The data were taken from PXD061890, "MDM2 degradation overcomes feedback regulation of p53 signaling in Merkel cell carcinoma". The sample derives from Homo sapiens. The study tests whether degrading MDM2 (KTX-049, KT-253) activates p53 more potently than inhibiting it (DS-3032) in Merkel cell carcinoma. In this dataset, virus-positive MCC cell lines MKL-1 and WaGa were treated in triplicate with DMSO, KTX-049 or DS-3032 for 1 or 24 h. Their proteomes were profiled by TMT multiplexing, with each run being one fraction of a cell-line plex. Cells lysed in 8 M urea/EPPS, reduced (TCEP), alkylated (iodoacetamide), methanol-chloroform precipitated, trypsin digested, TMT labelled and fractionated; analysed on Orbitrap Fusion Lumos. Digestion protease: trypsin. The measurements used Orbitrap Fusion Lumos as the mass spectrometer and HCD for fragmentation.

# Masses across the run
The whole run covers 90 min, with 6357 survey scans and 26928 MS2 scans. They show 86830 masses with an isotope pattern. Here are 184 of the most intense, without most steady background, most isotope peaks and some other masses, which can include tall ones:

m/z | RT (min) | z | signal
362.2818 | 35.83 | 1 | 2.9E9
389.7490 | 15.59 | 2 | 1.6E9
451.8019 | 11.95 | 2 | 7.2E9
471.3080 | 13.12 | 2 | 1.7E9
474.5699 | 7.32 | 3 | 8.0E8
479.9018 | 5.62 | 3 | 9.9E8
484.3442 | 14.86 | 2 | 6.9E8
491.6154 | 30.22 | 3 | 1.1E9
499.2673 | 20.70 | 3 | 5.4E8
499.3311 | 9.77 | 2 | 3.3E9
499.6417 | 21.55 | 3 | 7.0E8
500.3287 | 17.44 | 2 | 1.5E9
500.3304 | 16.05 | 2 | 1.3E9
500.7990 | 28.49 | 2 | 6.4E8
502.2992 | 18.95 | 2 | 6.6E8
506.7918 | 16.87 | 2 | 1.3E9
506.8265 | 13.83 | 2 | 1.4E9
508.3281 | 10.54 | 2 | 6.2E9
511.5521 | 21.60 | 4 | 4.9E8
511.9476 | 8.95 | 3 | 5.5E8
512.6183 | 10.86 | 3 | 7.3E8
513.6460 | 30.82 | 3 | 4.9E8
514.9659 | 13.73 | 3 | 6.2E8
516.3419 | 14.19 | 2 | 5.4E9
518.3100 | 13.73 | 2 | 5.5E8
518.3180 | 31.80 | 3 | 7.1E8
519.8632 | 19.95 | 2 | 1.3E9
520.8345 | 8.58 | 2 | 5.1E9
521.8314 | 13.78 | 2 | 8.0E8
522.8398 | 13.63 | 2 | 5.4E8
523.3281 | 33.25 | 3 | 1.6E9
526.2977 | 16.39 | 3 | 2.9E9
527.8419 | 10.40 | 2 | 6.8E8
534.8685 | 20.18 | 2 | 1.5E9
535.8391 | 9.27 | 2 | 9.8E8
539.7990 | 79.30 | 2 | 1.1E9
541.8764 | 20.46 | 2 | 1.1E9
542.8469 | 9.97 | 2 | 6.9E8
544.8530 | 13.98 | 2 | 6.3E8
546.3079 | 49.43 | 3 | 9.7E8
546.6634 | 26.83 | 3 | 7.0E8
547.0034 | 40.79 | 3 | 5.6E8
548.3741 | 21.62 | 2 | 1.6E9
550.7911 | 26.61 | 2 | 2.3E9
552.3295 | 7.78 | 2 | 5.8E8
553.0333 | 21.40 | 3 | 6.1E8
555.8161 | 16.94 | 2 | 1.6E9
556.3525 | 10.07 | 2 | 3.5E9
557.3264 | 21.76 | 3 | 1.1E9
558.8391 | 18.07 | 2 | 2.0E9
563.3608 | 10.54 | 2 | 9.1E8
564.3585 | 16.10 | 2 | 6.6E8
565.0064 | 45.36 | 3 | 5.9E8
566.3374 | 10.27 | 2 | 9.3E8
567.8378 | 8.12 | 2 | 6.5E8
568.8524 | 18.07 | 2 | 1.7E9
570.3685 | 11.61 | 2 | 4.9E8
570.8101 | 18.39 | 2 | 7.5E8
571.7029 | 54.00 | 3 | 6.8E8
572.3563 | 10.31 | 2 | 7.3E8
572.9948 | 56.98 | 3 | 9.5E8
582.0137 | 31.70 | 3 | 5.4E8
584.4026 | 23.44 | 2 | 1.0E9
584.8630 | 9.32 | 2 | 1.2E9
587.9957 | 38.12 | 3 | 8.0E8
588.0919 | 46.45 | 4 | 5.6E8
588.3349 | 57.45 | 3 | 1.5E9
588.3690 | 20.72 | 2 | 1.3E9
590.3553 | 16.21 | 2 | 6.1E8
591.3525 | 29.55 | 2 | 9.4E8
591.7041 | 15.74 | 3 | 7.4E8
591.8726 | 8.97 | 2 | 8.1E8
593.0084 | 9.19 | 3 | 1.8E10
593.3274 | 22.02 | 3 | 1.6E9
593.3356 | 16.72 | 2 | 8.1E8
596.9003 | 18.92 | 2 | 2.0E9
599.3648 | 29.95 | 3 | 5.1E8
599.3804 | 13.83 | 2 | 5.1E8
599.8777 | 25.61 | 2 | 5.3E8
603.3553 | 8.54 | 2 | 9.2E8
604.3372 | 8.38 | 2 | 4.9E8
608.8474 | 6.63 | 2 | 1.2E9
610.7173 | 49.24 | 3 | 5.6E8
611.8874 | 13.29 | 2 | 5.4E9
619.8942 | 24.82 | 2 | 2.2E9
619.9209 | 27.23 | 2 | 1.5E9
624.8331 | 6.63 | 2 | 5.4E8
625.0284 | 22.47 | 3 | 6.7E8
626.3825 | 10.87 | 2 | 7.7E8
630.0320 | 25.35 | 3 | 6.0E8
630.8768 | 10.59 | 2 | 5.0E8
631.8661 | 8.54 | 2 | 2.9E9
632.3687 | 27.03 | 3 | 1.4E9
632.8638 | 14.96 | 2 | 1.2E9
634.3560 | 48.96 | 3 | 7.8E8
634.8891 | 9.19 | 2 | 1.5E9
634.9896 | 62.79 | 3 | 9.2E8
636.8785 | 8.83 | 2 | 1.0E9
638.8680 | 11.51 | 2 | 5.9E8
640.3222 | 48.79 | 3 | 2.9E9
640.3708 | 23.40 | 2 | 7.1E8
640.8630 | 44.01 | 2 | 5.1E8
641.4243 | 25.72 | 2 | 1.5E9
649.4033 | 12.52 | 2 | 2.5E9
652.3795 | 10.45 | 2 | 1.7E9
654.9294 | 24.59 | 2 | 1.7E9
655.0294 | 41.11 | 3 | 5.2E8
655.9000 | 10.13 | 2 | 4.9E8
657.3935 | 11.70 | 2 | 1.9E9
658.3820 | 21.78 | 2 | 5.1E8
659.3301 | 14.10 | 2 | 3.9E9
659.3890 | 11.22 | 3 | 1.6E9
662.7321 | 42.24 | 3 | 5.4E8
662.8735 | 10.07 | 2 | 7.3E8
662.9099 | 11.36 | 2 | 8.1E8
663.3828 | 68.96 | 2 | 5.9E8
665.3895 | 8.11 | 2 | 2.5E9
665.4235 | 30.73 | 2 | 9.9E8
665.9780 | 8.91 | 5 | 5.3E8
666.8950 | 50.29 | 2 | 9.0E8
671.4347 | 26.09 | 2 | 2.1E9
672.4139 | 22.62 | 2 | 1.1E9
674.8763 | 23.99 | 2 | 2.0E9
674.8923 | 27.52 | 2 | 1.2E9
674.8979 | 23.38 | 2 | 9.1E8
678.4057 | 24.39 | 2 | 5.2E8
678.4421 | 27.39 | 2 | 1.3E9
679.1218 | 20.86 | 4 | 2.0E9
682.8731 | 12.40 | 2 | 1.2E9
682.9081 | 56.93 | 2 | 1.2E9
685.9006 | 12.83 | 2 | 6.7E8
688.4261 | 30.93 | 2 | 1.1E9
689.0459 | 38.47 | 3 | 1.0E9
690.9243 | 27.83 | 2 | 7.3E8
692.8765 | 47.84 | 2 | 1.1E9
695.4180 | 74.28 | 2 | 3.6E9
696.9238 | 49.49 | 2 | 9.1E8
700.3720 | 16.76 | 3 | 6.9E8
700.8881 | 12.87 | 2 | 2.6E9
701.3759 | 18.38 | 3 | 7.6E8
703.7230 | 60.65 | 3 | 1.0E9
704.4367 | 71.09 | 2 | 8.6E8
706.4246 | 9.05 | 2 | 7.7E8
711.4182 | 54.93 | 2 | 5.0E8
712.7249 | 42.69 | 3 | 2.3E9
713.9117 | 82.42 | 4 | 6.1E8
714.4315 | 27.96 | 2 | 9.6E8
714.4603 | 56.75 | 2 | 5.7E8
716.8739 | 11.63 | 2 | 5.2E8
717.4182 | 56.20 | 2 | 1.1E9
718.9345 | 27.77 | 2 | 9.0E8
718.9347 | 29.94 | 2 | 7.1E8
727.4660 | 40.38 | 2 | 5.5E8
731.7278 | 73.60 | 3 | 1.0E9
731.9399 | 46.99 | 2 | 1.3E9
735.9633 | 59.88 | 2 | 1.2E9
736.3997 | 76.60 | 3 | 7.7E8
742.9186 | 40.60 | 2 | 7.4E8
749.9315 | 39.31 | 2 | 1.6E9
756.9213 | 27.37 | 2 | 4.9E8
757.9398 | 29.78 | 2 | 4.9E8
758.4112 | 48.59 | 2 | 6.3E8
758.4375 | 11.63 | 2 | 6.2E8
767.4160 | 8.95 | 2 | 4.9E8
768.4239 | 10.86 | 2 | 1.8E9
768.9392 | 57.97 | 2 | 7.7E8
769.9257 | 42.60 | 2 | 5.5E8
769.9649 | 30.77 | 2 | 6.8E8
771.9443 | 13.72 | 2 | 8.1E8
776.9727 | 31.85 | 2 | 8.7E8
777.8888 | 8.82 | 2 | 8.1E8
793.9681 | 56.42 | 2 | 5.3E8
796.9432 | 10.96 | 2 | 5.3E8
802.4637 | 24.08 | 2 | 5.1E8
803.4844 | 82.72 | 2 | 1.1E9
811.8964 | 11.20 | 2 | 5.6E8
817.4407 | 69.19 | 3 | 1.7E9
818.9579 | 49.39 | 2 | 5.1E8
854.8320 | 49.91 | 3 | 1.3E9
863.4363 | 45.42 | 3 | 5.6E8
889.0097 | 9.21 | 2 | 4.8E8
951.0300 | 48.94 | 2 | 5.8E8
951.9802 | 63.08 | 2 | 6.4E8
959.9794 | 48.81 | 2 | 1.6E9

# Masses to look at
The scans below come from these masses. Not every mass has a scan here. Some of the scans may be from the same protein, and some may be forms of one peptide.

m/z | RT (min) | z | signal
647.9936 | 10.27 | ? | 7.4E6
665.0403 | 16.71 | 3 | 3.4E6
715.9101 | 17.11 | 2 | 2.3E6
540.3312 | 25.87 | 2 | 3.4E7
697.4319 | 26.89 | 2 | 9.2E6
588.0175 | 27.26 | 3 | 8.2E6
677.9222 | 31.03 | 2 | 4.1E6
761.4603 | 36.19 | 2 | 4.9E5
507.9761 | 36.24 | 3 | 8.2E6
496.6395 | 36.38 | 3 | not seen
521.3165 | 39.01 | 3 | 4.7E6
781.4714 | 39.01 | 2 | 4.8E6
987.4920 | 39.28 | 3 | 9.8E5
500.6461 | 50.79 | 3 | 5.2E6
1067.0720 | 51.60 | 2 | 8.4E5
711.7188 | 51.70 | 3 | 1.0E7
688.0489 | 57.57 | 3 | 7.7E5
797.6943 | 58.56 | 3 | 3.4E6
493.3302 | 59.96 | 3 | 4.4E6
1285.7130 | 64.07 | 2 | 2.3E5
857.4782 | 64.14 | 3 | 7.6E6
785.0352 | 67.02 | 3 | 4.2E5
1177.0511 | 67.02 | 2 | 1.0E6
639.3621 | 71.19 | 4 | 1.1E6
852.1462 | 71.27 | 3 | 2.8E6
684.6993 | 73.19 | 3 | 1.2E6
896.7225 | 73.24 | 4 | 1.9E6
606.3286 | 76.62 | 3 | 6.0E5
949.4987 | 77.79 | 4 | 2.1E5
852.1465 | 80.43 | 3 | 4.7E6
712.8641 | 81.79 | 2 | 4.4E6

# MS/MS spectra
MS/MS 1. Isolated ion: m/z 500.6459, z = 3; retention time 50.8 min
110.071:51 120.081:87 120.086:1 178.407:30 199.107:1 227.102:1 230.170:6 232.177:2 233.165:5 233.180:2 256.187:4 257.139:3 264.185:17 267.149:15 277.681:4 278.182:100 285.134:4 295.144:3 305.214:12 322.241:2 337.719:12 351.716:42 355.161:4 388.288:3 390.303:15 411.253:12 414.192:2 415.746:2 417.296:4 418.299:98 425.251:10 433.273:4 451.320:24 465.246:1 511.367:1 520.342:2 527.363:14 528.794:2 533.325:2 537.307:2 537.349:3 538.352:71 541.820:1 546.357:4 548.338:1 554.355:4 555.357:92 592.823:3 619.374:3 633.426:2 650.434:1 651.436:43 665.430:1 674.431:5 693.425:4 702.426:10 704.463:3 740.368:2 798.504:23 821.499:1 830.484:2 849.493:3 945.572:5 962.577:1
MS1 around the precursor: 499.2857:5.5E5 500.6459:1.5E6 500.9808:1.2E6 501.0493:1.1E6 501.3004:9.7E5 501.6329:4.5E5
Fragment assignments: 278.182 = b2++, 418.299 = b1, 555.357 = b2, 120.081 = F immonium, 538.352 = y2, 110.071 = H immonium, 651.436 = y3, 351.716 = b3++, 451.320 = y1, 798.504 = y4, 390.303 = a1, 267.149 = internal-FF-CO, 527.363 = a2, 305.214 = tag ion, 702.426 = b3, 425.251 = b4++, 674.431 = a3, 945.572 = y5, 285.134 = internal-HF, 849.493 = b4, 537.349 = b2-H2O, 295.144 = internal-FF, 257.139 = internal-HF-CO, 520.342 = y2-H2O, 633.426 = y3-H2O, 962.577 = b5, 541.820 = y6++, 821.499 = a4
Top candidate: (+304.21)-IHFFLSK(+304.21)
Assignment confidence: 0.99
Protein: Protein DEK (DEK, P35659)

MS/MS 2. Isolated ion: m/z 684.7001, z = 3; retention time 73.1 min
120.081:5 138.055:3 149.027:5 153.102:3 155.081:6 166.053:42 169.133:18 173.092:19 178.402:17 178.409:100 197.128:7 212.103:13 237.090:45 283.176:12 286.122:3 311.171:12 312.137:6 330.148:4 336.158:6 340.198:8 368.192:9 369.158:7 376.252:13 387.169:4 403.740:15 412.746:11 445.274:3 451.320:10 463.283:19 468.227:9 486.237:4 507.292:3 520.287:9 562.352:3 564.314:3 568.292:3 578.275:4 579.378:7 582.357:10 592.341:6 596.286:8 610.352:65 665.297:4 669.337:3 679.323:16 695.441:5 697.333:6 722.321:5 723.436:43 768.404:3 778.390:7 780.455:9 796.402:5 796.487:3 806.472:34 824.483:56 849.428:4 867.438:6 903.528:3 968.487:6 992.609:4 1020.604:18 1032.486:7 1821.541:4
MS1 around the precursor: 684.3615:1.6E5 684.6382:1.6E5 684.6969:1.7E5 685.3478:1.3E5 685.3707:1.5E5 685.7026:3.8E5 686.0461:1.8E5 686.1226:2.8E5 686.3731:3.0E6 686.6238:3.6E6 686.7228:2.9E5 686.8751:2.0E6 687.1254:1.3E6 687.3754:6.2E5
Fragment assignments: 610.352 = b3, 824.483 = b5, 237.090 = y2, 723.436 = b4, 166.053 = y1, 806.472 = b5-H2O, 463.283 = b2, 173.092 = y2-CH4SO, 169.133 = internal-PV-CO, 1020.604 = b7, 376.252 = b1, 212.103 = internal-PGG, 311.171 = internal-VPGG, 582.357 = a3, 368.192 = internal-PGGVG, 197.128 = internal-PV, 1032.486 = y11, 592.341 = b3-H2O, 312.137 = internal-PMT-H2O, 155.081 = internal-PG, 968.487 = y11-CH4SO, 336.158 = y3, 695.441 = a4, 722.321 = y7, 120.081 = F immonium, 992.609 = a7, 387.169 = internal-GPMT, 330.148 = internal-PMT, 665.297 = y6, 445.274 = b2-H2O, 286.122 = internal-GPM, 507.292 = internal-PVPGGV, 796.487 = a5, 903.528 = b6-H2O
Top candidate: (+304.21)-ASFITPVPGGVGPMTVAM(+15.99)
Assignment confidence: 0.99
Protein: C-1-tetrahydrofolate synthase, cytoplasmic (MTHFD1, P11586)

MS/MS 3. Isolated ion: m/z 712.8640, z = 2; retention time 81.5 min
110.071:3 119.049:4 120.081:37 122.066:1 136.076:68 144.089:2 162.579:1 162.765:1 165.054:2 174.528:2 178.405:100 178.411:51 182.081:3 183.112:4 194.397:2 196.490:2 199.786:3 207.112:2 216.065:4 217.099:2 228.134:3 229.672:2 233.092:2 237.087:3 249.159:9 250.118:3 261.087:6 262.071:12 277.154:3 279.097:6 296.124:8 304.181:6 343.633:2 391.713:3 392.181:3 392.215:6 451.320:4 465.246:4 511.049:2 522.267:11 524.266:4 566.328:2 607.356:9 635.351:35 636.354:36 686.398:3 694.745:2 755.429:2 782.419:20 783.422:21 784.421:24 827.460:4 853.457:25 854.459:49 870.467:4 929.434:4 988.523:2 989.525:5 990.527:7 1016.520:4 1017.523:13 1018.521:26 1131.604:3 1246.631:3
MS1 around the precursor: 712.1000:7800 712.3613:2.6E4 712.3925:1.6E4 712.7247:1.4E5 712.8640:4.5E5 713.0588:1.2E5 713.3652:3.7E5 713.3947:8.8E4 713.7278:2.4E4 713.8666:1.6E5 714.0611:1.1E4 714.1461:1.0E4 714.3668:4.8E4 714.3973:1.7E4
Fragment assignments: 136.076 = Y immonium, 120.081 = F immonium, 635.351 = b3, 853.457 = b5, 782.419 = b4, 522.267 = b2, 607.356 = a3, 296.124 = y2, 279.097 = y2-NH3, 465.246 = b1, 1016.520 = b6, 392.181 = y3-NH3, 182.081 = y1, 988.523 = a6
Top candidate: (+304.21)-C(+57.02)GIFAYLNY
Assignment confidence: 0.99
Protein: Glutamine--fructose-6-phosphate aminotransferase [isomerizing] 1 (GFPT1, Q06210)

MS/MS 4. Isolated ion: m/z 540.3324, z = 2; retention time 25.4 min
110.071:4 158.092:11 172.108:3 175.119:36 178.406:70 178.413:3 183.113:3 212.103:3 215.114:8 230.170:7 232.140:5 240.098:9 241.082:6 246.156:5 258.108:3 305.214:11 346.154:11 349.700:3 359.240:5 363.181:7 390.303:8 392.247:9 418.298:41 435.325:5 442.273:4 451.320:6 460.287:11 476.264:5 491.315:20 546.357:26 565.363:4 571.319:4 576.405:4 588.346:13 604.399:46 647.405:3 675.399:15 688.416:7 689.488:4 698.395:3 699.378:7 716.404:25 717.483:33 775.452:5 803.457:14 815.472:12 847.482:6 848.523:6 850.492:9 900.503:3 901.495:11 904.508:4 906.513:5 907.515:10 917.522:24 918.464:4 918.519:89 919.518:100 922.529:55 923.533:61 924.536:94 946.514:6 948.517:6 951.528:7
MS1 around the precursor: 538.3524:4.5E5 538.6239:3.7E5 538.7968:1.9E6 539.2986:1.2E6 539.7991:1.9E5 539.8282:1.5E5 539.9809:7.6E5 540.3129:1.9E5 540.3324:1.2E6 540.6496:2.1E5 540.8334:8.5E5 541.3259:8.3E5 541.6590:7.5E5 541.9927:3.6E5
Fragment assignments: 604.399 = b3, 175.119 = y1, 717.483 = b4, 491.315 = b2, 346.154 = y3-NH3, 158.092 = y1-NH3, 305.214 = tag ion, 392.247 = b1, 215.114 = y2-NH3, 688.416 = y6, 363.181 = y3, 848.523 = b5, 476.264 = y4, 232.140 = y2, 576.405 = a3, 689.488 = a4
Top candidate: (+304.21)-SVLIMGR
Assignment confidence: 0.99
Protein: Glutamine--fructose-6-phosphate aminotransferase [isomerizing] 1 (GFPT1, Q06210)

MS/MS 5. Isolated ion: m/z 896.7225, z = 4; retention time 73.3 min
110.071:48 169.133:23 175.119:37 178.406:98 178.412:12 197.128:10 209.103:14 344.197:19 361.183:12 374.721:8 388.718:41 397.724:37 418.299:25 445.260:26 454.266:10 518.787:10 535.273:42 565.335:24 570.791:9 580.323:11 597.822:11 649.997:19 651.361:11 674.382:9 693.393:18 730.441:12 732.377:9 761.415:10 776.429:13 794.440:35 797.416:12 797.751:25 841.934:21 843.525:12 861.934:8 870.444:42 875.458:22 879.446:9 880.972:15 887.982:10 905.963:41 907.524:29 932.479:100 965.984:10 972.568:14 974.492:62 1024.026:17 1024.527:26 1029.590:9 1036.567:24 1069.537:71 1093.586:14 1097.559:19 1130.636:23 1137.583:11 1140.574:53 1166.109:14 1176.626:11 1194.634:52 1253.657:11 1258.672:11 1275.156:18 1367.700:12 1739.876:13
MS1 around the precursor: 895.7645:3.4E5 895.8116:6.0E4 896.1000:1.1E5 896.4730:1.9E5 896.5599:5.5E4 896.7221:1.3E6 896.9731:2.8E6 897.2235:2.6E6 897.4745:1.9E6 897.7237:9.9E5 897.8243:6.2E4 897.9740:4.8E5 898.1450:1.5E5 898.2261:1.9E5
Fragment assignments: 932.479 = y9, 1069.537 = y10, 974.492 = y19++, 1140.574 = y11, 1194.634 = b8, 110.071 = H immonium, 870.444 = y17++, 535.273 = y10++, 905.963 = y18++, 175.119 = y1, 794.440 = b4, 907.524 = b5, 1024.527 = y20++ isotope, 797.751 = y23+++ isotope, 418.299 = b1, 1036.567 = b6, 565.335 = b2, 169.133 = internal-PV-CO, 1130.636 = b8-CH4SO, 875.458 = y8, 841.934 = y16++, 344.197 = internal-PVF, 649.997 = y19+++, 1097.559 = y21++, 693.393 = b3, 1024.026 = y20++, 1093.586 = b7, 972.568 = b6-CH4SO, 209.103 = internal-HA, 1166.109 = b19++, 1739.876 = y17, 776.429 = b4-H2O, 730.441 = b4-CH4SO, 797.416 = y23+++, 1367.700 = y13, 843.525 = b5-CH4SO, 361.183 = y3, 1253.657 = y12, 580.323 = internal-PVFVH, 651.361 = internal-PVFVHA, 1176.626 = b8-H2O, 761.415 = y7, 965.984 = y19-NH3++, 197.128 = internal-PV, 674.382 = y6, 1029.590 = b7-CH4SO, 570.791 = y11++, 861.934 = y17-NH3++
Top candidate: (+304.21)-LM(+15.99)QTLEGTPVFVHAGPFANIAHGNSSIIADR
Assignment confidence: 0.99
Protein: C-1-tetrahydrofolate synthase, cytoplasmic (MTHFD1, P11586)

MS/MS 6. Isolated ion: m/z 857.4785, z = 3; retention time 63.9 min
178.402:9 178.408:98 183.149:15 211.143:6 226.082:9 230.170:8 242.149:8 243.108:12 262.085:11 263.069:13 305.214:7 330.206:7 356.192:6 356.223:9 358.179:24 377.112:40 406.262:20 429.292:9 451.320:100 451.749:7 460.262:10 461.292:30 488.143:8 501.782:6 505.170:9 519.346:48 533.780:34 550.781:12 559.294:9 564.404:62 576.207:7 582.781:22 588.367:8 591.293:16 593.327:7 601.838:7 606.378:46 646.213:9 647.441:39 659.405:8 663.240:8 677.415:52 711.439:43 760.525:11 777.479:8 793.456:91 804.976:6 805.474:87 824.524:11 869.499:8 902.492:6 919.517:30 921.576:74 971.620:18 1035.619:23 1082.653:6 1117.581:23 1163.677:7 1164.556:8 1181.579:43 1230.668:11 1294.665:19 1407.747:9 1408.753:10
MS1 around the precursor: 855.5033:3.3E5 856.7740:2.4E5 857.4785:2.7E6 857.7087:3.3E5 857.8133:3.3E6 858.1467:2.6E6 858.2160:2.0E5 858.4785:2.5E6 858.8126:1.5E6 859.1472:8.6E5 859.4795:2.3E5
Fragment assignments: 451.320 = y1, 805.474 = b5, 921.576 = y5, 564.404 = y2, 677.415 = b4, 519.346 = b2, 606.378 = b3, 711.439 = y3, 1181.579 = b8, 377.112 = internal-NM(+15.99)D, 647.441 = y3-CH4SO, 461.292 = y5++, 919.517 = b6, 358.179 = internal-PLM(+15.99), 1035.619 = y6, 1117.581 = b8-CH4SO, 406.262 = b1, 1294.665 = b9, 971.620 = y6-CH4SO, 183.149 = internal-PL-CO, 263.069 = internal-M(+15.99)D, 243.108 = internal-QN, 760.525 = y4-CH4SO, 1230.668 = b9-CH4SO, 262.085 = internal-NM(+15.99), 824.524 = y4, 1408.753 = b10 isotope, 1407.747 = b10, 429.292 = y5-CH4SO++, 505.170 = internal-QNM(+15.99)D, 356.223 = y3++, 777.479 = a5, 659.405 = b4-H2O, 588.367 = b3-H2O, 242.149 = internal-LQ, 1164.556 = b8-NH3, 1163.677 = y7, 305.214 = tag ion, 211.143 = internal-PL, 356.192 = internal-LQN, 902.492 = b6-NH3
Top candidate: (+304.21)-TISAQNM(+15.99)DILQNPLM(+15.99)IK(+304.21)
Assignment confidence: 0.99
Protein: Alpha-N-acetylgalactosaminidase (NAGA, P17050)

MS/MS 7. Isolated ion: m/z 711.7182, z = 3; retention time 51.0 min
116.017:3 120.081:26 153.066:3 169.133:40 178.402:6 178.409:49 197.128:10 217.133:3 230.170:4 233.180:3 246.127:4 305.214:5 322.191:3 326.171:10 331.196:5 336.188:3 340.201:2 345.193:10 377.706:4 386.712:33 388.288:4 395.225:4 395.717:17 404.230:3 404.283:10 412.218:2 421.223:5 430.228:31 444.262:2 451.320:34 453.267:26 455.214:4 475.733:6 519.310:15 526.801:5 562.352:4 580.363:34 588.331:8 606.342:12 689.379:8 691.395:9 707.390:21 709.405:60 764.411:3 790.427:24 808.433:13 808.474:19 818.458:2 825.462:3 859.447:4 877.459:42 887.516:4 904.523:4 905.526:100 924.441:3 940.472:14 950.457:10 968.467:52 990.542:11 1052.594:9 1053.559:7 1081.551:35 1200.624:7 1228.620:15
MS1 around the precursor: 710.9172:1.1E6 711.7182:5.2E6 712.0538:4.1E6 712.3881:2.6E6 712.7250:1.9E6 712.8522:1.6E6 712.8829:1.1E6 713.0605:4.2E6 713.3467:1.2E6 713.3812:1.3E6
Fragment assignments: 905.526 = y5, 709.405 = y3, 968.467 = b6, 169.133 = internal-PV-CO, 1081.551 = b7, 451.320 = y1, 580.363 = y2, 120.081 = F immonium, 453.267 = y5++, 790.427 = b5-H2O, 707.390 = b4, 808.474 = y4, 519.310 = b2, 1228.620 = b8, 940.472 = a6, 808.433 = b5, 606.342 = b3, 404.283 = b1, 197.128 = internal-PV, 950.457 = b6-H2O, 326.171 = internal-PVE, 691.395 = y3-H2O, 1052.594 = y6, 689.379 = b4-H2O, 588.331 = b3-H2O, 1053.559 = a7, 1200.624 = a8, 305.214 = tag ion, 526.801 = y6++, 887.516 = y5-H2O, 455.214 = internal-PVEE, 562.352 = y2-H2O, 764.411 = y10++, 444.262 = y5-H2O++
Top candidate: (+304.21)-VDSTTC(+57.02)LFPVEEK(+304.21)
Assignment confidence: 0.99
Protein: Glutamine--fructose-6-phosphate aminotransferase [isomerizing] 1 (GFPT1, Q06210)

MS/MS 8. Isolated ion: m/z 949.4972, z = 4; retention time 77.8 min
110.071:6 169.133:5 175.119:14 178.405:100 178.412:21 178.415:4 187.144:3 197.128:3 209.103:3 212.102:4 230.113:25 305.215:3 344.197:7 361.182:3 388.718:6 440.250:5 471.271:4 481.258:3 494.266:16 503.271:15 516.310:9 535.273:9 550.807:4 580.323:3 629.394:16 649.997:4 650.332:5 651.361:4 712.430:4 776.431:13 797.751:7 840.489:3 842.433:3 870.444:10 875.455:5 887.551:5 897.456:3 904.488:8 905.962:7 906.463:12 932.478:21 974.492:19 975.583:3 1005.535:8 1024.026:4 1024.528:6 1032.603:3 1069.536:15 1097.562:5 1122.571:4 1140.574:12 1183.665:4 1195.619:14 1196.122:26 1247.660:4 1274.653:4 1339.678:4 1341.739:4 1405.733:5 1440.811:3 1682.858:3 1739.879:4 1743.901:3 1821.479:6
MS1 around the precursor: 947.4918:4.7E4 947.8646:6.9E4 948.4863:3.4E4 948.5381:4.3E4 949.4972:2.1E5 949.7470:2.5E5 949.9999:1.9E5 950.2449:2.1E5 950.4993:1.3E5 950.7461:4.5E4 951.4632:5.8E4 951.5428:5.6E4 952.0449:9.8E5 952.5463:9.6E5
Relative to scan 5, the neutral mass is about 211.10 Da heavier. Shared peaks include that scan's y11, y17, y17++, y18++, y19++, y19+++, y20++ and y21++. Shifted by that mass: that scan's b1 to 629.394 (b3 here), b2 to 776.431 (b4 here), b3 to 904.488 (b5 here), b4 to 1005.535 (b6 here), b6 to 1247.660 (b8 here).
Fragment assignments: 1196.122 = y23++ isotope, 230.113 = internal-QT, 932.478 = y9, 974.492 = y19++, 629.394 = b3, 1069.536 = y10, 175.119 = y1, 1195.619 = y23++, 776.431 = b4, 1140.574 = y11, 906.463 = y18++ isotope, 870.444 = y17++, 535.273 = y10++, 516.310 = b2, 1005.535 = b6, 904.488 = b5, 905.962 = y18++, 344.197 = internal-PVF, 1024.528 = y20++ isotope, 110.071 = H immonium, 1405.733 = b10, 1097.562 = y21++, 875.455 = y8, 169.133 = internal-PV-CO, 650.332 = y19+++ isotope, 1739.879 = y17, 1247.660 = b8, 1024.026 = y20++, 712.430 = b4-CH4SO, 1122.571 = y11-H2O, 1183.665 = b8-CH4SO, 1341.739 = b10-CH4SO, 1274.653 = y25++, 649.997 = y19+++, 212.102 = internal-QT-H2O, 651.361 = internal-PVFVHA, 840.489 = b5-CH4SO, 580.323 = internal-PVFVH, 209.103 = internal-HA, 197.128 = internal-PV, 897.456 = y18-NH3++, 361.182 = y3, 1682.858 = y16, 305.215 = tag ion
Top candidate: (+304.21)-PNLM(+15.99)QTLEGTPVFVHAGPFANIAHGNSSIIADR
Assignment confidence: 0.99
Protein: C-1-tetrahydrofolate synthase, cytoplasmic (MTHFD1, P11586)

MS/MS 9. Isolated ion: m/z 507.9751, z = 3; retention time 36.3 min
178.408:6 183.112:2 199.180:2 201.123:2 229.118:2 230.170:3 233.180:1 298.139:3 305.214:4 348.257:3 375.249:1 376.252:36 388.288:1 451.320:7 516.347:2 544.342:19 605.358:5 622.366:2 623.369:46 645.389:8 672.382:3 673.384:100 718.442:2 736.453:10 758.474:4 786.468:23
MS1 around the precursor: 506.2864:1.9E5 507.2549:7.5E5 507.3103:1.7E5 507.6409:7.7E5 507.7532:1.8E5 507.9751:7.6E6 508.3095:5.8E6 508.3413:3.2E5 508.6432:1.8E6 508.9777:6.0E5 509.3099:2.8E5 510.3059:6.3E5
Fragment assignments: 673.384 = b4, 623.369 = y3, 376.252 = b1, 786.468 = b5, 544.342 = b3, 736.453 = y4, 645.389 = a4, 451.320 = y1, 605.358 = y3-H2O, 305.214 = tag ion, 758.474 = a5, 298.139 = internal-PAE, 348.257 = a1, 516.347 = a3, 718.442 = y4-H2O, 229.118 = internal-LN(+0.98), 201.123 = internal-LN(+0.98)-CO
Top candidate: (+304.21)-APAEILN(+0.98)GK(+304.21)
Assignment confidence: 0.98
Protein: C-1-tetrahydrofolate synthase, cytoplasmic (MTHFD1, P11586)

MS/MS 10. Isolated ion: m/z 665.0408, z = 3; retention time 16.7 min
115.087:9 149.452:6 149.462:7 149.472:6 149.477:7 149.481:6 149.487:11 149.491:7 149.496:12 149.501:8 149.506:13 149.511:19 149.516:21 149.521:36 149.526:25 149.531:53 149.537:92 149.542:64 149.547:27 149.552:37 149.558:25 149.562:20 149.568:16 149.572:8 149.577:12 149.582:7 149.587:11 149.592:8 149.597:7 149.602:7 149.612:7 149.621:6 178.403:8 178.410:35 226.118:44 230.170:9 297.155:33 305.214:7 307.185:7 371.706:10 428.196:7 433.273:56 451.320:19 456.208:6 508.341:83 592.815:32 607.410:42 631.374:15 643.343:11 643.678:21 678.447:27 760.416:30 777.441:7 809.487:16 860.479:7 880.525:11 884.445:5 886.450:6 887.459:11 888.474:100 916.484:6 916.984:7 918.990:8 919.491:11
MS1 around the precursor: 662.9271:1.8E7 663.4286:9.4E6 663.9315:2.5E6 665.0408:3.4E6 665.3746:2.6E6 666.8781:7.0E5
Fragment assignments: 888.474 = b5, 508.341 = y2, 433.273 = b1, 607.410 = y3, 297.155 = internal-PQA, 760.416 = b4, 678.447 = y4, 451.320 = y1, 809.487 = y5, 631.374 = b3, 880.525 = y6, 860.479 = a5, 428.196 = internal-PQAM, 305.214 = tag ion, 456.208 = internal-PTEQ
Top candidate: (+304.21)-QPTEQPQAMAVGK(+304.21)
Assignment confidence: 0.99
Protein: Unconventional myosin-IXb (MYO9B, Q13459)

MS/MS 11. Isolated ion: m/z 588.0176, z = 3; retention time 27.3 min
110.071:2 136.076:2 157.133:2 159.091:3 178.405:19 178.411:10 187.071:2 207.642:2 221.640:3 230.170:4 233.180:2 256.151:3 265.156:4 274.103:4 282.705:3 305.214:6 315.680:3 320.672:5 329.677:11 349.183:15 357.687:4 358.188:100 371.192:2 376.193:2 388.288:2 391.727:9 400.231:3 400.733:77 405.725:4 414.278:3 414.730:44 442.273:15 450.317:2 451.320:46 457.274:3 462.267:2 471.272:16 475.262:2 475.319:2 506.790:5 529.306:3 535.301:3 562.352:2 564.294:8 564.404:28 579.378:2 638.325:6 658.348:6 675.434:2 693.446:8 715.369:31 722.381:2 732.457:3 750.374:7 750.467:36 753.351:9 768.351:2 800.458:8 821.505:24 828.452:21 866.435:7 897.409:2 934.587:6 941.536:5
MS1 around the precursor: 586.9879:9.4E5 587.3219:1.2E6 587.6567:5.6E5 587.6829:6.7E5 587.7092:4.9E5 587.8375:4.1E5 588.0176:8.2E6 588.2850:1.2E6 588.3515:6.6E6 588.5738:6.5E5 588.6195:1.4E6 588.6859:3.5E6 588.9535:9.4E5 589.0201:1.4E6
Fragment assignments: 358.188 = b4++, 451.320 = y1, 414.730 = b5++, 750.467 = y4, 715.369 = b4, 564.404 = y2, 821.505 = y5, 828.452 = b5, 471.272 = b6++, 349.183 = b4-H2O++, 442.273 = b1, 329.677 = b3++, 693.446 = y3, 800.458 = a5, 658.348 = b3, 934.587 = y6, 305.214 = tag ion, 506.790 = b7++, 320.672 = b3-H2O++, 941.536 = b6, 265.156 = b2++, 405.725 = b5-H2O++, 274.103 = internal-SEG, 535.301 = b8++, 256.151 = b2-H2O++, 529.306 = b2, 414.278 = a1, 221.640 = b1++, 732.457 = y4-H2O, 282.705 = y2++, 110.071 = H immonium, 187.071 = internal-EG, 371.192 = internal-LAGE, 462.267 = b6-H2O++, 675.434 = y3-H2O
Top candidate: (+304.21)-HSEGILAGELK(+304.21)
Assignment confidence: 0.99
Protein: Glutamine--fructose-6-phosphate aminotransferase [isomerizing] 1 (GFPT1, Q06210) (or a close relative)

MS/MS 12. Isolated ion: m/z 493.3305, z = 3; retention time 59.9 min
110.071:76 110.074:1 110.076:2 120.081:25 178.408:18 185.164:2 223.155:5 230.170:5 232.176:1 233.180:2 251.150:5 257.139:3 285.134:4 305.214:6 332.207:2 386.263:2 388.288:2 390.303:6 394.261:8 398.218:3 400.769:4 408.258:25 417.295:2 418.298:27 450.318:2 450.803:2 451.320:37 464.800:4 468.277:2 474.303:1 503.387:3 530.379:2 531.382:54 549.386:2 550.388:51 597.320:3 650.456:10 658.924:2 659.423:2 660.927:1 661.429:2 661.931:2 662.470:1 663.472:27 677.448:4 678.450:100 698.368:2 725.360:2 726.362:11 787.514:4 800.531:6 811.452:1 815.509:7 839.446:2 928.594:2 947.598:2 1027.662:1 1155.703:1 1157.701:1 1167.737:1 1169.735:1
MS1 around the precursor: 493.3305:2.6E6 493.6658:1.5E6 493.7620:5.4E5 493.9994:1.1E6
Fragment assignments: 678.450 = b3, 110.071 = H immonium, 531.382 = b2, 550.388 = y2, 451.320 = y1, 663.472 = y3, 418.298 = b1, 408.258 = b4++, 120.081 = F immonium, 650.456 = a3, 815.509 = b4, 305.214 = tag ion, 390.303 = a1, 800.531 = y4, 251.150 = internal-HL, 223.155 = internal-HL-CO, 400.769 = y4++, 787.514 = a4, 464.800 = b5++, 285.134 = internal-FH, 503.387 = a2, 398.218 = internal-IFH, 257.139 = internal-FH-CO, 947.598 = y5, 928.594 = b5, 474.303 = y5++, 1027.662 = b6
Top candidate: (+304.21)-LIFHLVK(+304.21)
Assignment confidence: 0.95
Other possibilities: (+304.21)-LLFHLVK(+304.21) [0.05]
Protein: Unconventional myosin-IXb (MYO9B, Q13459) (or a close relative)

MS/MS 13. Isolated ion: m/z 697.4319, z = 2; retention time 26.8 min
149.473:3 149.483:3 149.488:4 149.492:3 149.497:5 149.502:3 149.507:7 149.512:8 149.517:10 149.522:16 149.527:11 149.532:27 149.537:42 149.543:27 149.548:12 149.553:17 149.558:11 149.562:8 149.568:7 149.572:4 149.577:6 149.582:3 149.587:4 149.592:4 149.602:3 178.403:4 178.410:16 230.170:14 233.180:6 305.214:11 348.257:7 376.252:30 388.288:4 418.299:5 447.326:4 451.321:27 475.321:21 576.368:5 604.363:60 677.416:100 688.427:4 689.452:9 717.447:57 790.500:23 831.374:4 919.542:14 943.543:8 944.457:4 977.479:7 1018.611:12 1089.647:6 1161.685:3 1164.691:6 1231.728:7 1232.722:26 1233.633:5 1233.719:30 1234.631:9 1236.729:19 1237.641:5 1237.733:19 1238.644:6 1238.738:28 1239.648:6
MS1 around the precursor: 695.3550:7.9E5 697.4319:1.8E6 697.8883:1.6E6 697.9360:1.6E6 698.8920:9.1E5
Fragment assignments: 677.416 = y3, 604.363 = b3, 717.447 = b4, 376.252 = b1, 451.321 = y1, 790.500 = y4, 475.321 = b2, 919.542 = y5, 1018.611 = y6, 305.214 = tag ion, 689.452 = a4, 943.543 = b6, 348.257 = a1, 576.368 = a3, 447.326 = a2, 688.427 = prec-H2O++
Top candidate: (+304.21)-AVELPEK(+304.21)
Assignment confidence: 0.98
Protein: Unconventional myosin-IXb (MYO9B, Q13459)

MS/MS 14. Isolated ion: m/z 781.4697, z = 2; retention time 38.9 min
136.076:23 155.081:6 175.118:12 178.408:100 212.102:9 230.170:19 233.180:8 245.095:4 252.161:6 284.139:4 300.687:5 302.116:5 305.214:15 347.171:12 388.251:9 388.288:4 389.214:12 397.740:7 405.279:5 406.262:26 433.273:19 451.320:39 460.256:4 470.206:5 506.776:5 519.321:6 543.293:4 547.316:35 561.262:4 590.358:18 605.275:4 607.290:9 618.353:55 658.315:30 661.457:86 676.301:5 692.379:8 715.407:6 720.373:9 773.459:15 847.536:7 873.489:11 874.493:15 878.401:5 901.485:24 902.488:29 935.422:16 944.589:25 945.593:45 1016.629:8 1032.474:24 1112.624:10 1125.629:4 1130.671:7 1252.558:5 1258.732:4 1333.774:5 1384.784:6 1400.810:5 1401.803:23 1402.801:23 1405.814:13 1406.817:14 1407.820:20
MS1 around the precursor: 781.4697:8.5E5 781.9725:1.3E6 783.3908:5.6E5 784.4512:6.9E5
Fragment assignments: 661.457 = y3, 618.353 = b3, 451.320 = y1, 547.316 = b2, 944.589 = y5, 901.485 = b5, 433.273 = b1, 590.358 = a3, 305.214 = tag ion, 873.489 = a5, 847.536 = y4, 715.407 = b4, 519.321 = a2, 405.279 = a1
Top candidate: (+304.21)-QNAPWPLK(+304.21)
Assignment confidence: 0.99
Protein: Unconventional myosin-IXb (MYO9B, Q13459)

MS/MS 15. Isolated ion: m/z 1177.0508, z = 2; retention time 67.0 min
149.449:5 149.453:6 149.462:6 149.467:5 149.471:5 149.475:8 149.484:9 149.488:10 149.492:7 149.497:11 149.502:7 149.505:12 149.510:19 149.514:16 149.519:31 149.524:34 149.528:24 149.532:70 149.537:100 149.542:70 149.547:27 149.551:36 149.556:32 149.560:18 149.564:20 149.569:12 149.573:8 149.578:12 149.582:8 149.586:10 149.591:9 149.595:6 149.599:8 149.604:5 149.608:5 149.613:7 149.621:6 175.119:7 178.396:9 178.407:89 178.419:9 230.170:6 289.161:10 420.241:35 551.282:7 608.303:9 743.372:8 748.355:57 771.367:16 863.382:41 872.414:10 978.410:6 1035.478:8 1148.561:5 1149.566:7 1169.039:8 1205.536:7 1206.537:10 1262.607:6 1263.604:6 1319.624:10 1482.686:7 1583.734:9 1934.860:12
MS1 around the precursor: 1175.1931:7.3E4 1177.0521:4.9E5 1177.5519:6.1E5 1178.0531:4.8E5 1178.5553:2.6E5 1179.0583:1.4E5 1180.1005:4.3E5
Fragment assignments: 748.355 = y6, 863.382 = y7, 420.241 = b1, 771.367 = b4, 289.161 = y3, 872.414 = b5, 608.303 = b3, 743.372 = a4, 1035.478 = b6, 551.282 = b2, 1149.566 = b7 isotope, 1205.536 = y10, 175.119 = y1, 978.410 = y8, 1263.604 = b8 isotope, 1262.607 = b8, 1148.561 = b7
Top candidate: (+304.21)-DMGYTYLNIDDC(+57.02)WIGGR
Assignment confidence: 0.99
Protein: Alpha-N-acetylgalactosaminidase (NAGA, P17050)

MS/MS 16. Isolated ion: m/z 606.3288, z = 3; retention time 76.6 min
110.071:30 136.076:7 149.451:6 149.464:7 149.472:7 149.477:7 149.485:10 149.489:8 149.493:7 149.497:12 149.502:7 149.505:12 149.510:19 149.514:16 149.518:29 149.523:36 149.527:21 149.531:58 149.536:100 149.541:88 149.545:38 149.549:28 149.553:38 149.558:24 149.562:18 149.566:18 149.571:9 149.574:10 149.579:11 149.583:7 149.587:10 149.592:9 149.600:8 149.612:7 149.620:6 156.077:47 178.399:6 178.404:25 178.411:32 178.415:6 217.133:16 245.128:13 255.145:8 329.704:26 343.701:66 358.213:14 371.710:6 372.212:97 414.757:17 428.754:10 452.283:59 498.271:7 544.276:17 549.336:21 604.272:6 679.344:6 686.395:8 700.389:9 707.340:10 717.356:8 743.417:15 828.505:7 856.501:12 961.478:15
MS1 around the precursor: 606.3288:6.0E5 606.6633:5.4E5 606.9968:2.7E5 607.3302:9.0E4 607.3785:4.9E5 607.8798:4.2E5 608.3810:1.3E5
Fragment assignments: 372.212 = b4++, 343.701 = b3++, 452.283 = b1, 156.077 = y1, 110.071 = H immonium, 549.336 = b2, 544.276 = internal-PFLAD, 743.417 = b4, 961.478 = y8, 358.213 = internal-IPF, 856.501 = b5, 428.754 = b5++, 707.340 = internal-PFLADY, 700.389 = b10++, 717.356 = y6, 686.395 = b3, 255.145 = y2, 828.505 = a5, 136.076 = Y immonium, 604.272 = y5
Top candidate: (+304.21)-FPHGIPFLADYVH
Assignment confidence: 0.99
Protein: Alpha-N-acetylgalactosaminidase (NAGA, P17050)

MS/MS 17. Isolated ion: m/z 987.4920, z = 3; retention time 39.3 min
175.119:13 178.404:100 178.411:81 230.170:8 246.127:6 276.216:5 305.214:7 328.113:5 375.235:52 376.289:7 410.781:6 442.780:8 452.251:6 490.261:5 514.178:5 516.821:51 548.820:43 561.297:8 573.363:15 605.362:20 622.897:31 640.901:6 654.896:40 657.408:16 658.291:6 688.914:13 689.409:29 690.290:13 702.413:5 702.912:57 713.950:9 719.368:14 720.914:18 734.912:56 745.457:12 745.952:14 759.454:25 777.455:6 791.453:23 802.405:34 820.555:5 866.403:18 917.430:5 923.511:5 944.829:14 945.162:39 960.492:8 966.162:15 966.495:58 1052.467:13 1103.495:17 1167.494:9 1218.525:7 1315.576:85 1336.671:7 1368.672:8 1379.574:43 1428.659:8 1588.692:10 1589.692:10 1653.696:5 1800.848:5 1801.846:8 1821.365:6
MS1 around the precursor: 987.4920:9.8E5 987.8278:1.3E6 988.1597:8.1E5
Fragment assignments: 1315.576 = y13-CH4SO, 734.912 = b7++, 375.235 = y3, 1379.574 = y13, 548.820 = b4++, 654.896 = b6++, 802.405 = y8-CH4SO, 791.453 = b8++, 605.362 = b5++, 866.403 = y8, 1103.495 = y11-CH4SO, 966.162 = prec-CH4SO+++, 719.368 = y7, 175.119 = y1, 1052.467 = y10, 690.290 = y13++, 1589.692 = y15-CH4SO isotope, 1588.692 = y15-CH4SO, 1167.494 = y11, 442.780 = b2++, 561.297 = y5, 1801.846 = y17-CH4SO isotope, 1428.659 = y14-CH4SO, 1218.525 = y12-CH4SO, 305.214 = tag ion, 452.251 = b1, 658.291 = y13-CH4SO++, 820.555 = b2-CH4SO, 490.261 = y4, 328.113 = internal-PDD, 917.430 = y9-CH4SO, 514.178 = internal-PDDAD, 1800.848 = y17-CH4SO
Top candidate: (+304.21)-M(+15.99)K(+304.21)PDIVC(+57.02)IPDDADM(+15.99)GTADSLR
Assignment confidence: 0.99
Protein: Translation initiation factor eIF2B subunit gamma (EIF2B3, Q9NR50)

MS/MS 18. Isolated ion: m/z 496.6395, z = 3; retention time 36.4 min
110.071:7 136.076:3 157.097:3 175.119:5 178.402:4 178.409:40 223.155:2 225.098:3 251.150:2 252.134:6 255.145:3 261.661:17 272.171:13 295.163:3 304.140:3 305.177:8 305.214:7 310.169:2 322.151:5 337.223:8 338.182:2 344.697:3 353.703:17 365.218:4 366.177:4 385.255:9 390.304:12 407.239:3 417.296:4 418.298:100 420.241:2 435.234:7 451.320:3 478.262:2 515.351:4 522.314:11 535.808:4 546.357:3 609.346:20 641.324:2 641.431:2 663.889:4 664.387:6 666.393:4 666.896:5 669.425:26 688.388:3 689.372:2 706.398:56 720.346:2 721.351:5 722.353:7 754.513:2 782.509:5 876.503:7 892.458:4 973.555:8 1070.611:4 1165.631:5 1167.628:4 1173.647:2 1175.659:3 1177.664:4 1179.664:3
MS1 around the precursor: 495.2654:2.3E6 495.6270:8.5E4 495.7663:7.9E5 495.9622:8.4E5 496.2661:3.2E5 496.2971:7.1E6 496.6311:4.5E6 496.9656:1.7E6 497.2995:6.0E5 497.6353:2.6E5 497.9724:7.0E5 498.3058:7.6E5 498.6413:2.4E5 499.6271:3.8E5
Fragment assignments: 418.298 = b1, 706.398 = y6, 669.425 = b4, 609.346 = y5, 353.703 = y6++, 261.661 = y4++, 272.171 = y2, 390.304 = a1, 522.314 = y4, 385.255 = y3, 973.555 = y9, 305.177 = y5++, 110.071 = H immonium, 305.214 = tag ion, 435.234 = internal-LPSH, 876.503 = y8, 252.134 = internal-PPG, 175.119 = y1, 322.151 = internal-PSH, 782.509 = b5, 365.218 = internal-PPGL, 515.351 = b2, 535.808 = y10++, 1070.611 = y10, 344.697 = y6-H2O++, 255.145 = y2-NH3, 688.388 = y6-H2O, 225.098 = internal-SH, 304.140 = internal-PSH-H2O, 689.372 = y6-NH3, 754.513 = a5, 338.182 = internal-SHL, 251.150 = internal-HL, 641.431 = a4, 223.155 = internal-HL-CO
Top candidate: (+304.21)-LPPGLPSHLPR
Assignment confidence: 0.99
Protein: Unconventional myosin-IXb (MYO9B, Q13459)

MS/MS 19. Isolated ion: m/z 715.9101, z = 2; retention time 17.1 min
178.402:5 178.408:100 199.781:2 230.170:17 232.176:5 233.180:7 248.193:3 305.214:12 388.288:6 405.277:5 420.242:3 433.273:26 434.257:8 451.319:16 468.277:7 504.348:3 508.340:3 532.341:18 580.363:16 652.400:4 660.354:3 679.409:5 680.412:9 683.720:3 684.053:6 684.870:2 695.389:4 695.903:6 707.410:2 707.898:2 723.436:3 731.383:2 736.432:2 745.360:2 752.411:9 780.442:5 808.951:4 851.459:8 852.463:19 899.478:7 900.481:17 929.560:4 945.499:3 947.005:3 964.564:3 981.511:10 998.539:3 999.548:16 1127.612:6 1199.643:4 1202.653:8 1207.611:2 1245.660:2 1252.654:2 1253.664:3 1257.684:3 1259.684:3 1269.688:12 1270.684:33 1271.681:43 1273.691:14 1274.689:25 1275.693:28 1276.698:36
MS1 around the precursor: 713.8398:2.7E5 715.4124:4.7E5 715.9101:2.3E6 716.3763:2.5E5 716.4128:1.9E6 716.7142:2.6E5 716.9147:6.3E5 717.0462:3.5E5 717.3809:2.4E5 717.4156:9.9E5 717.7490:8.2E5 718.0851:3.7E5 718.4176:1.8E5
Fragment assignments: 433.273 = b1, 532.341 = b2, 580.363 = y2, 451.319 = y1, 305.214 = tag ion, 752.411 = y4, 851.459 = b5, 899.478 = y5, 405.277 = a1, 679.409 = b3, 695.389 = y3, 504.348 = a2, 998.539 = y6, 736.432 = b4
Top candidate: (+304.21)-QVFGDEK(+304.21)
Assignment confidence: 0.99
Protein: Palmitoyltransferase ZDHHC20 (ZDHHC20, Q5W0Z9) (or a close relative)

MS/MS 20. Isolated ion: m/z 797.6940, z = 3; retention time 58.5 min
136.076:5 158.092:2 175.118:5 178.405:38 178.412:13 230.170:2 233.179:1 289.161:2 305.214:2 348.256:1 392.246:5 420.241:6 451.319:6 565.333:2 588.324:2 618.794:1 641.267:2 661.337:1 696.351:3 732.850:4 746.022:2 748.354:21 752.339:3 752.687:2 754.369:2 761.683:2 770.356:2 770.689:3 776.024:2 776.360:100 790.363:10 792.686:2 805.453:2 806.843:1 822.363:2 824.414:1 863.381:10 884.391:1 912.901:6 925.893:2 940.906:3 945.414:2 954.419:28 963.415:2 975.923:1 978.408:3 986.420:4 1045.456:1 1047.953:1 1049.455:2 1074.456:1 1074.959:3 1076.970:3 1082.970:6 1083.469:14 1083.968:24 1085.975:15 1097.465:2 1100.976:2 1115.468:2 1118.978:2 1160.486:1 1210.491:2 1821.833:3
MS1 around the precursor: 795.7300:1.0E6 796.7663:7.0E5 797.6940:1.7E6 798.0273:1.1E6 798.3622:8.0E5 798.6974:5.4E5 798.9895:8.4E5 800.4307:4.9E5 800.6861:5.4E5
Against scan 15, the neutral mass is about 37.97 Da heavier. Recurring here: that scan's b1, y1, y3, y6 and y7.
Fragment assignments: 776.360 = prec-CH4SO+++, 954.419 = y16-CH4SO++, 748.354 = y6, 863.381 = y7, 420.241 = b1, 912.901 = y15++, 175.118 = y1, 392.246 = a1, 136.076 = Y immonium, 986.420 = y16++, 752.339 = y12++, 289.161 = y3, 1210.491 = y10-NH3, 158.092 = y1-NH3, 588.324 = y5, 305.214 = tag ion, 824.414 = b5-CH4SO, 884.391 = y14++
Top candidate: (+304.21)-DM(+15.99)GYTYLNIDDC(+57.02)WIGGR + a sodium ion in place of a proton (+21.982 Da) (site open)
Assignment confidence: 0.90
Protein: Alpha-N-acetylgalactosaminidase (NAGA, P17050)

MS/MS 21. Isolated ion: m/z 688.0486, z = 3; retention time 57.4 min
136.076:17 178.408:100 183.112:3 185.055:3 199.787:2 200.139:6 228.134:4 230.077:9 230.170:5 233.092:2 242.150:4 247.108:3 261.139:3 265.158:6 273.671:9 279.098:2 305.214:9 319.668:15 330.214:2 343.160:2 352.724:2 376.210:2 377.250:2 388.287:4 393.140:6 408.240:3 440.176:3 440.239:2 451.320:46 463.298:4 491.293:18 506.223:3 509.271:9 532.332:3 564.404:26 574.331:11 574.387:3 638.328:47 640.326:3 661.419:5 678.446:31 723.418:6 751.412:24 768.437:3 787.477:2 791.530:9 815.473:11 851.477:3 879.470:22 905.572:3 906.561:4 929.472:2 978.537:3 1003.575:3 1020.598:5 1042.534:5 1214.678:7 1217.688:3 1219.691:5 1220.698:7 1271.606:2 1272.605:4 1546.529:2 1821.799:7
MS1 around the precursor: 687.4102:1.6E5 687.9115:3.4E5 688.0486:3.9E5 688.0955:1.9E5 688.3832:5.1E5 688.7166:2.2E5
Fragment assignments: 638.328 = b2, 451.320 = y1, 678.446 = y3, 564.404 = y2, 751.412 = b3, 879.470 = b4, 491.293 = b1, 136.076 = Y immonium, 574.331 = b2-CH4SO, 815.473 = b4-CH4SO, 230.077 = internal-NN(+0.98), 305.214 = tag ion, 791.530 = y4, 723.418 = a3, 200.139 = internal-LN-CO, 393.140 = internal-YNN(+0.98), 1042.534 = b5, 1020.598 = y6, 661.419 = y3-NH3, 906.561 = y5, 242.150 = internal-IQ, 463.298 = a1, 228.134 = internal-LN, 1003.575 = y6-NH3, 506.223 = internal-YNN(+0.98)L, 851.477 = a4, 978.537 = b5-CH4SO, 343.160 = internal-NN(+0.98)L, 1271.606 = b7
Top candidate: (+304.21)-WM(+15.99)IQYNN(+0.98)LNLK(+304.21)
Assignment confidence: 0.65
Other possibilities: (+304.21)-WM(+15.99)IQYN(+0.98)NLNLK(+304.21) [0.30]
Protein: C-1-tetrahydrofolate synthase, cytoplasmic (MTHFD1, P11586)

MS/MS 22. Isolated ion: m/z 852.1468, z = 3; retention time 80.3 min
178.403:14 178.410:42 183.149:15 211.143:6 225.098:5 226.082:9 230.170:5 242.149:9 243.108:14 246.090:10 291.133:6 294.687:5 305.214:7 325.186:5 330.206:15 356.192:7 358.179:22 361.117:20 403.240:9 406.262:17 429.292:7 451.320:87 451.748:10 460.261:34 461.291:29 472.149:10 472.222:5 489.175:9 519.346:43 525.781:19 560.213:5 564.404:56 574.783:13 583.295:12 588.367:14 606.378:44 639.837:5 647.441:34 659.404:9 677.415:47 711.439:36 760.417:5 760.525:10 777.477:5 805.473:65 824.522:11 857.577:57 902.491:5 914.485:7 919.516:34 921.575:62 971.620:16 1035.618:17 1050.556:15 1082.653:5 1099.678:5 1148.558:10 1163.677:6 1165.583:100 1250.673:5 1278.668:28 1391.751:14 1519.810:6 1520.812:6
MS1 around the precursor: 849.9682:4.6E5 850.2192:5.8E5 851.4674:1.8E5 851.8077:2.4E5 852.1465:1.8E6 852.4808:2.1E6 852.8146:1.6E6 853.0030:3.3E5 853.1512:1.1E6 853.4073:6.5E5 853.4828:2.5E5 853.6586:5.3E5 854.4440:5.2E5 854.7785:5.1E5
Relative to scan 6, this peptide measures about 16.00 Da lighter. Recurring here: that scan's y1, y2, y3, y4, y5, y5++, y6 and y7. Moved by the same mass: that scan's b8 to 1165.583, b9 to 1278.668, b10 to 1391.751.
Fragment assignments: 1165.583 = b8, 451.320 = y1, 805.473 = b5, 921.575 = y5, 857.577 = y5-CH4SO, 564.404 = y2, 677.415 = b4, 606.378 = b3, 519.346 = b2, 711.439 = y3, 647.441 = y3-CH4SO, 919.516 = b6, 461.291 = y5++, 1278.668 = b9, 358.179 = internal-PLM(+15.99), 361.117 = internal-NMD, 1035.618 = y6, 406.262 = b1, 971.620 = y6-CH4SO, 183.149 = internal-PL-CO, 1050.556 = b7, 1391.751 = b10, 588.367 = b3-H2O, 243.108 = internal-QN, 824.522 = y4, 246.090 = internal-NM, 1148.558 = b8-NH3, 760.525 = y4-CH4SO, 489.175 = internal-QNMD, 242.149 = internal-LQ, 659.404 = b4-H2O, 429.292 = y5-CH4SO++, 305.214 = tag ion, 356.192 = internal-LQN, 1163.677 = y7, 1520.812 = b11 isotope, 211.143 = internal-PL, 1519.810 = b11, 777.477 = a5, 1250.673 = a9, 325.186 = internal-NPL, 472.222 = internal-NPLM(+15.99), 1099.678 = y7-CH4SO, 902.491 = b6-NH3
Top candidate: (+304.21)-TISAQNMDILQNPLM(+15.99)IK(+304.21)
Assignment confidence: 0.99
Protein: Alpha-N-acetylgalactosaminidase (NAGA, P17050)

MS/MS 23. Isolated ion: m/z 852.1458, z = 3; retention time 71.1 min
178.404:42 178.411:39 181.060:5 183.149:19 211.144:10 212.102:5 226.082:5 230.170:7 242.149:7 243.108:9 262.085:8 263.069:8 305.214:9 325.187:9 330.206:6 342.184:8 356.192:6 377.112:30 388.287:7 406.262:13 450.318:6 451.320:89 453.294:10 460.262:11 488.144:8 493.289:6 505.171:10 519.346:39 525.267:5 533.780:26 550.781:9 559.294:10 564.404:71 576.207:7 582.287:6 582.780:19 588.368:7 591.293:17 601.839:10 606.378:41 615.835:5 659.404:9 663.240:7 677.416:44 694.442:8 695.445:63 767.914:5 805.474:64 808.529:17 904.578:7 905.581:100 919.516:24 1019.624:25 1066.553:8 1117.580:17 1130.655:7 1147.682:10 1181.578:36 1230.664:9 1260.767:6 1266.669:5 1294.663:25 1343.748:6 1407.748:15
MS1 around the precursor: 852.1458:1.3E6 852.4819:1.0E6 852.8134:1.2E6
The same precursor as scan 22, but 9 min earlier. A modification may sit on another residue here, which would move the fragments between the two sites. Shared peaks include scan 22's b1, b2, b3, b4, b5, b6, y1 and y2.
Fragment assignments: 905.581 = y5, 451.320 = y1, 564.404 = y2, 805.474 = b5, 695.445 = y3, 677.416 = b4, 606.378 = b3, 519.346 = b2, 1181.578 = b8, 377.112 = internal-NM(+15.99)D, 1019.624 = y6, 1294.663 = b9, 919.516 = b6, 183.149 = internal-PL-CO, 1117.580 = b8-CH4SO, 808.529 = y4, 1407.748 = b10, 406.262 = b1, 453.294 = y5++, 1147.682 = y7, 505.171 = internal-QNM(+15.99)D, 211.144 = internal-PL, 659.404 = b4-H2O, 1230.664 = b9-CH4SO, 305.214 = tag ion, 243.108 = internal-QN, 325.187 = internal-NPL, 262.085 = internal-NM(+15.99), 263.069 = internal-M(+15.99)D, 342.184 = internal-PLM, 1066.553 = b7, 588.368 = b3-H2O, 1130.655 = y7-NH3, 242.149 = internal-LQ, 1343.748 = b10-CH4SO, 356.192 = internal-LQN, 1260.767 = y8, 1266.669 = a9, 212.102 = internal-NP
Top candidate: (+304.21)-TISAQNM(+15.99)DILQNPLMIK(+304.21)
Assignment confidence: 0.99
Protein: Alpha-N-acetylgalactosaminidase (NAGA, P17050)

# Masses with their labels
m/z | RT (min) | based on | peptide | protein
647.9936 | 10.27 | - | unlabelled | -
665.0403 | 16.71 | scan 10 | (+304.21)-QPTEQPQAMAVGK(+304.21) | MYO9B
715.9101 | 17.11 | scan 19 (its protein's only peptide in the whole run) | (+304.21)-QVFGDEK(+304.21) | ZDHHC20 (or a close relative) (rests on one peptide)
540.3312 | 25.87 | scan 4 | (+304.21)-SVLIMGR | GFPT1
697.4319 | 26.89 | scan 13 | (+304.21)-AVELPEK(+304.21) | MYO9B
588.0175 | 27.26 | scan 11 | (+304.21)-HSEGILAGELK(+304.21) | GFPT1 (or a close relative)
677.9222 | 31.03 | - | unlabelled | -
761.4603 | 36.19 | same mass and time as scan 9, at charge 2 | (+304.21)-APAEILN(+0.98)GK(+304.21) | MTHFD1
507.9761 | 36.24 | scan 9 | (+304.21)-APAEILN(+0.98)GK(+304.21) | MTHFD1
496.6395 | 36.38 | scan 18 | (+304.21)-LPPGLPSHLPR | MYO9B
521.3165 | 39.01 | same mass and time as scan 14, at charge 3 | (+304.21)-QNAPWPLK(+304.21) | MYO9B
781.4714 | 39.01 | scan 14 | (+304.21)-QNAPWPLK(+304.21) | MYO9B
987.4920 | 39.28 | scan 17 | (+304.21)-M(+15.99)K(+304.21)PDIVC(+57.02)IPDDADM(+15.99)GTADSLR | EIF2B3
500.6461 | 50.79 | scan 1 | (+304.21)-IHFFLSK(+304.21) | DEK
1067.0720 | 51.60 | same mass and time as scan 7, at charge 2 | (+304.21)-VDSTTC(+57.02)LFPVEEK(+304.21) | GFPT1
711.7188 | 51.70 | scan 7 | (+304.21)-VDSTTC(+57.02)LFPVEEK(+304.21) | GFPT1
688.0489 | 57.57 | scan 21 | (+304.21)-WM(+15.99)IQYNN(+0.98)LNLK(+304.21) (site uncertain) | MTHFD1
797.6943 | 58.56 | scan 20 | (+304.21)-DM(+15.99)GYTYLNIDDC(+57.02)WIGGR with a sodium ion in place of a proton (+21.982 Da); the site is not settled | NAGA
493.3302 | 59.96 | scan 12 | (+304.21)-LIFHLVK(+304.21) | MYO9B (or a close relative)
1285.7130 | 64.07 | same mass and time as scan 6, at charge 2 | (+304.21)-TISAQNM(+15.99)DILQNPLM(+15.99)IK(+304.21) | NAGA
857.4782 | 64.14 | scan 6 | (+304.21)-TISAQNM(+15.99)DILQNPLM(+15.99)IK(+304.21) | NAGA
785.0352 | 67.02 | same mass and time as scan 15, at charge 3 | (+304.21)-DMGYTYLNIDDC(+57.02)WIGGR | NAGA
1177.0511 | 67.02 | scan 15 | (+304.21)-DMGYTYLNIDDC(+57.02)WIGGR | NAGA
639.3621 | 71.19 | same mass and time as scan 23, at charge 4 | (+304.21)-TISAQNM(+15.99)DILQNPLMIK(+304.21) | NAGA
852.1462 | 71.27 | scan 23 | (+304.21)-TISAQNM(+15.99)DILQNPLMIK(+304.21) | NAGA
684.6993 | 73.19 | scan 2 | (+304.21)-ASFITPVPGGVGPMTVAM(+15.99) | MTHFD1
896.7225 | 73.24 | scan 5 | (+304.21)-LM(+15.99)QTLEGTPVFVHAGPFANIAHGNSSIIADR | MTHFD1
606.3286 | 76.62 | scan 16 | (+304.21)-FPHGIPFLADYVH | NAGA
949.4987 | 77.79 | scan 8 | (+304.21)-PNLM(+15.99)QTLEGTPVFVHAGPFANIAHGNSSIIADR | MTHFD1
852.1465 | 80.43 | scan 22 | (+304.21)-TISAQNMDILQNPLM(+15.99)IK(+304.21) | NAGA
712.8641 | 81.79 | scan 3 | (+304.21)-C(+57.02)GIFAYLNY | GFPT1

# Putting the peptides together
- Scans 2, 5, 8, 9 and 21: 5 peptides of C-1-tetrahydrofolate synthase, cytoplasmic (MTHFD1, P11586). These scans cover residues 2-10, 265-282, 303-313 and 621-653 of its 935 residues.
- Scans 3, 4, 7 and 11: 4 peptides of Glutamine--fructose-6-phosphate aminotransferase [isomerizing] 1 (GFPT1, Q06210). These scans cover residues 2-10, 259-271, 557-563 and 584-594 of its 699 residues. 1 of the peptides could also come from a close relative.
- Scans 6, 15, 16, 20, 22 and 23: 3 peptides of Alpha-N-acetylgalactosaminidase (NAGA, P17050). These scans cover residues 69-85, 98-110 and 288-304 of its 411 residues.
- Scans 10, 12, 13, 14 and 18: 5 peptides of Unconventional myosin-IXb (MYO9B, Q13459). These scans cover residues 1217-1229, 1794-1800, 1825-1831, 1914-1921 and 2072-2082 of its 2157 residues. 1 of the peptides could also come from a close relative.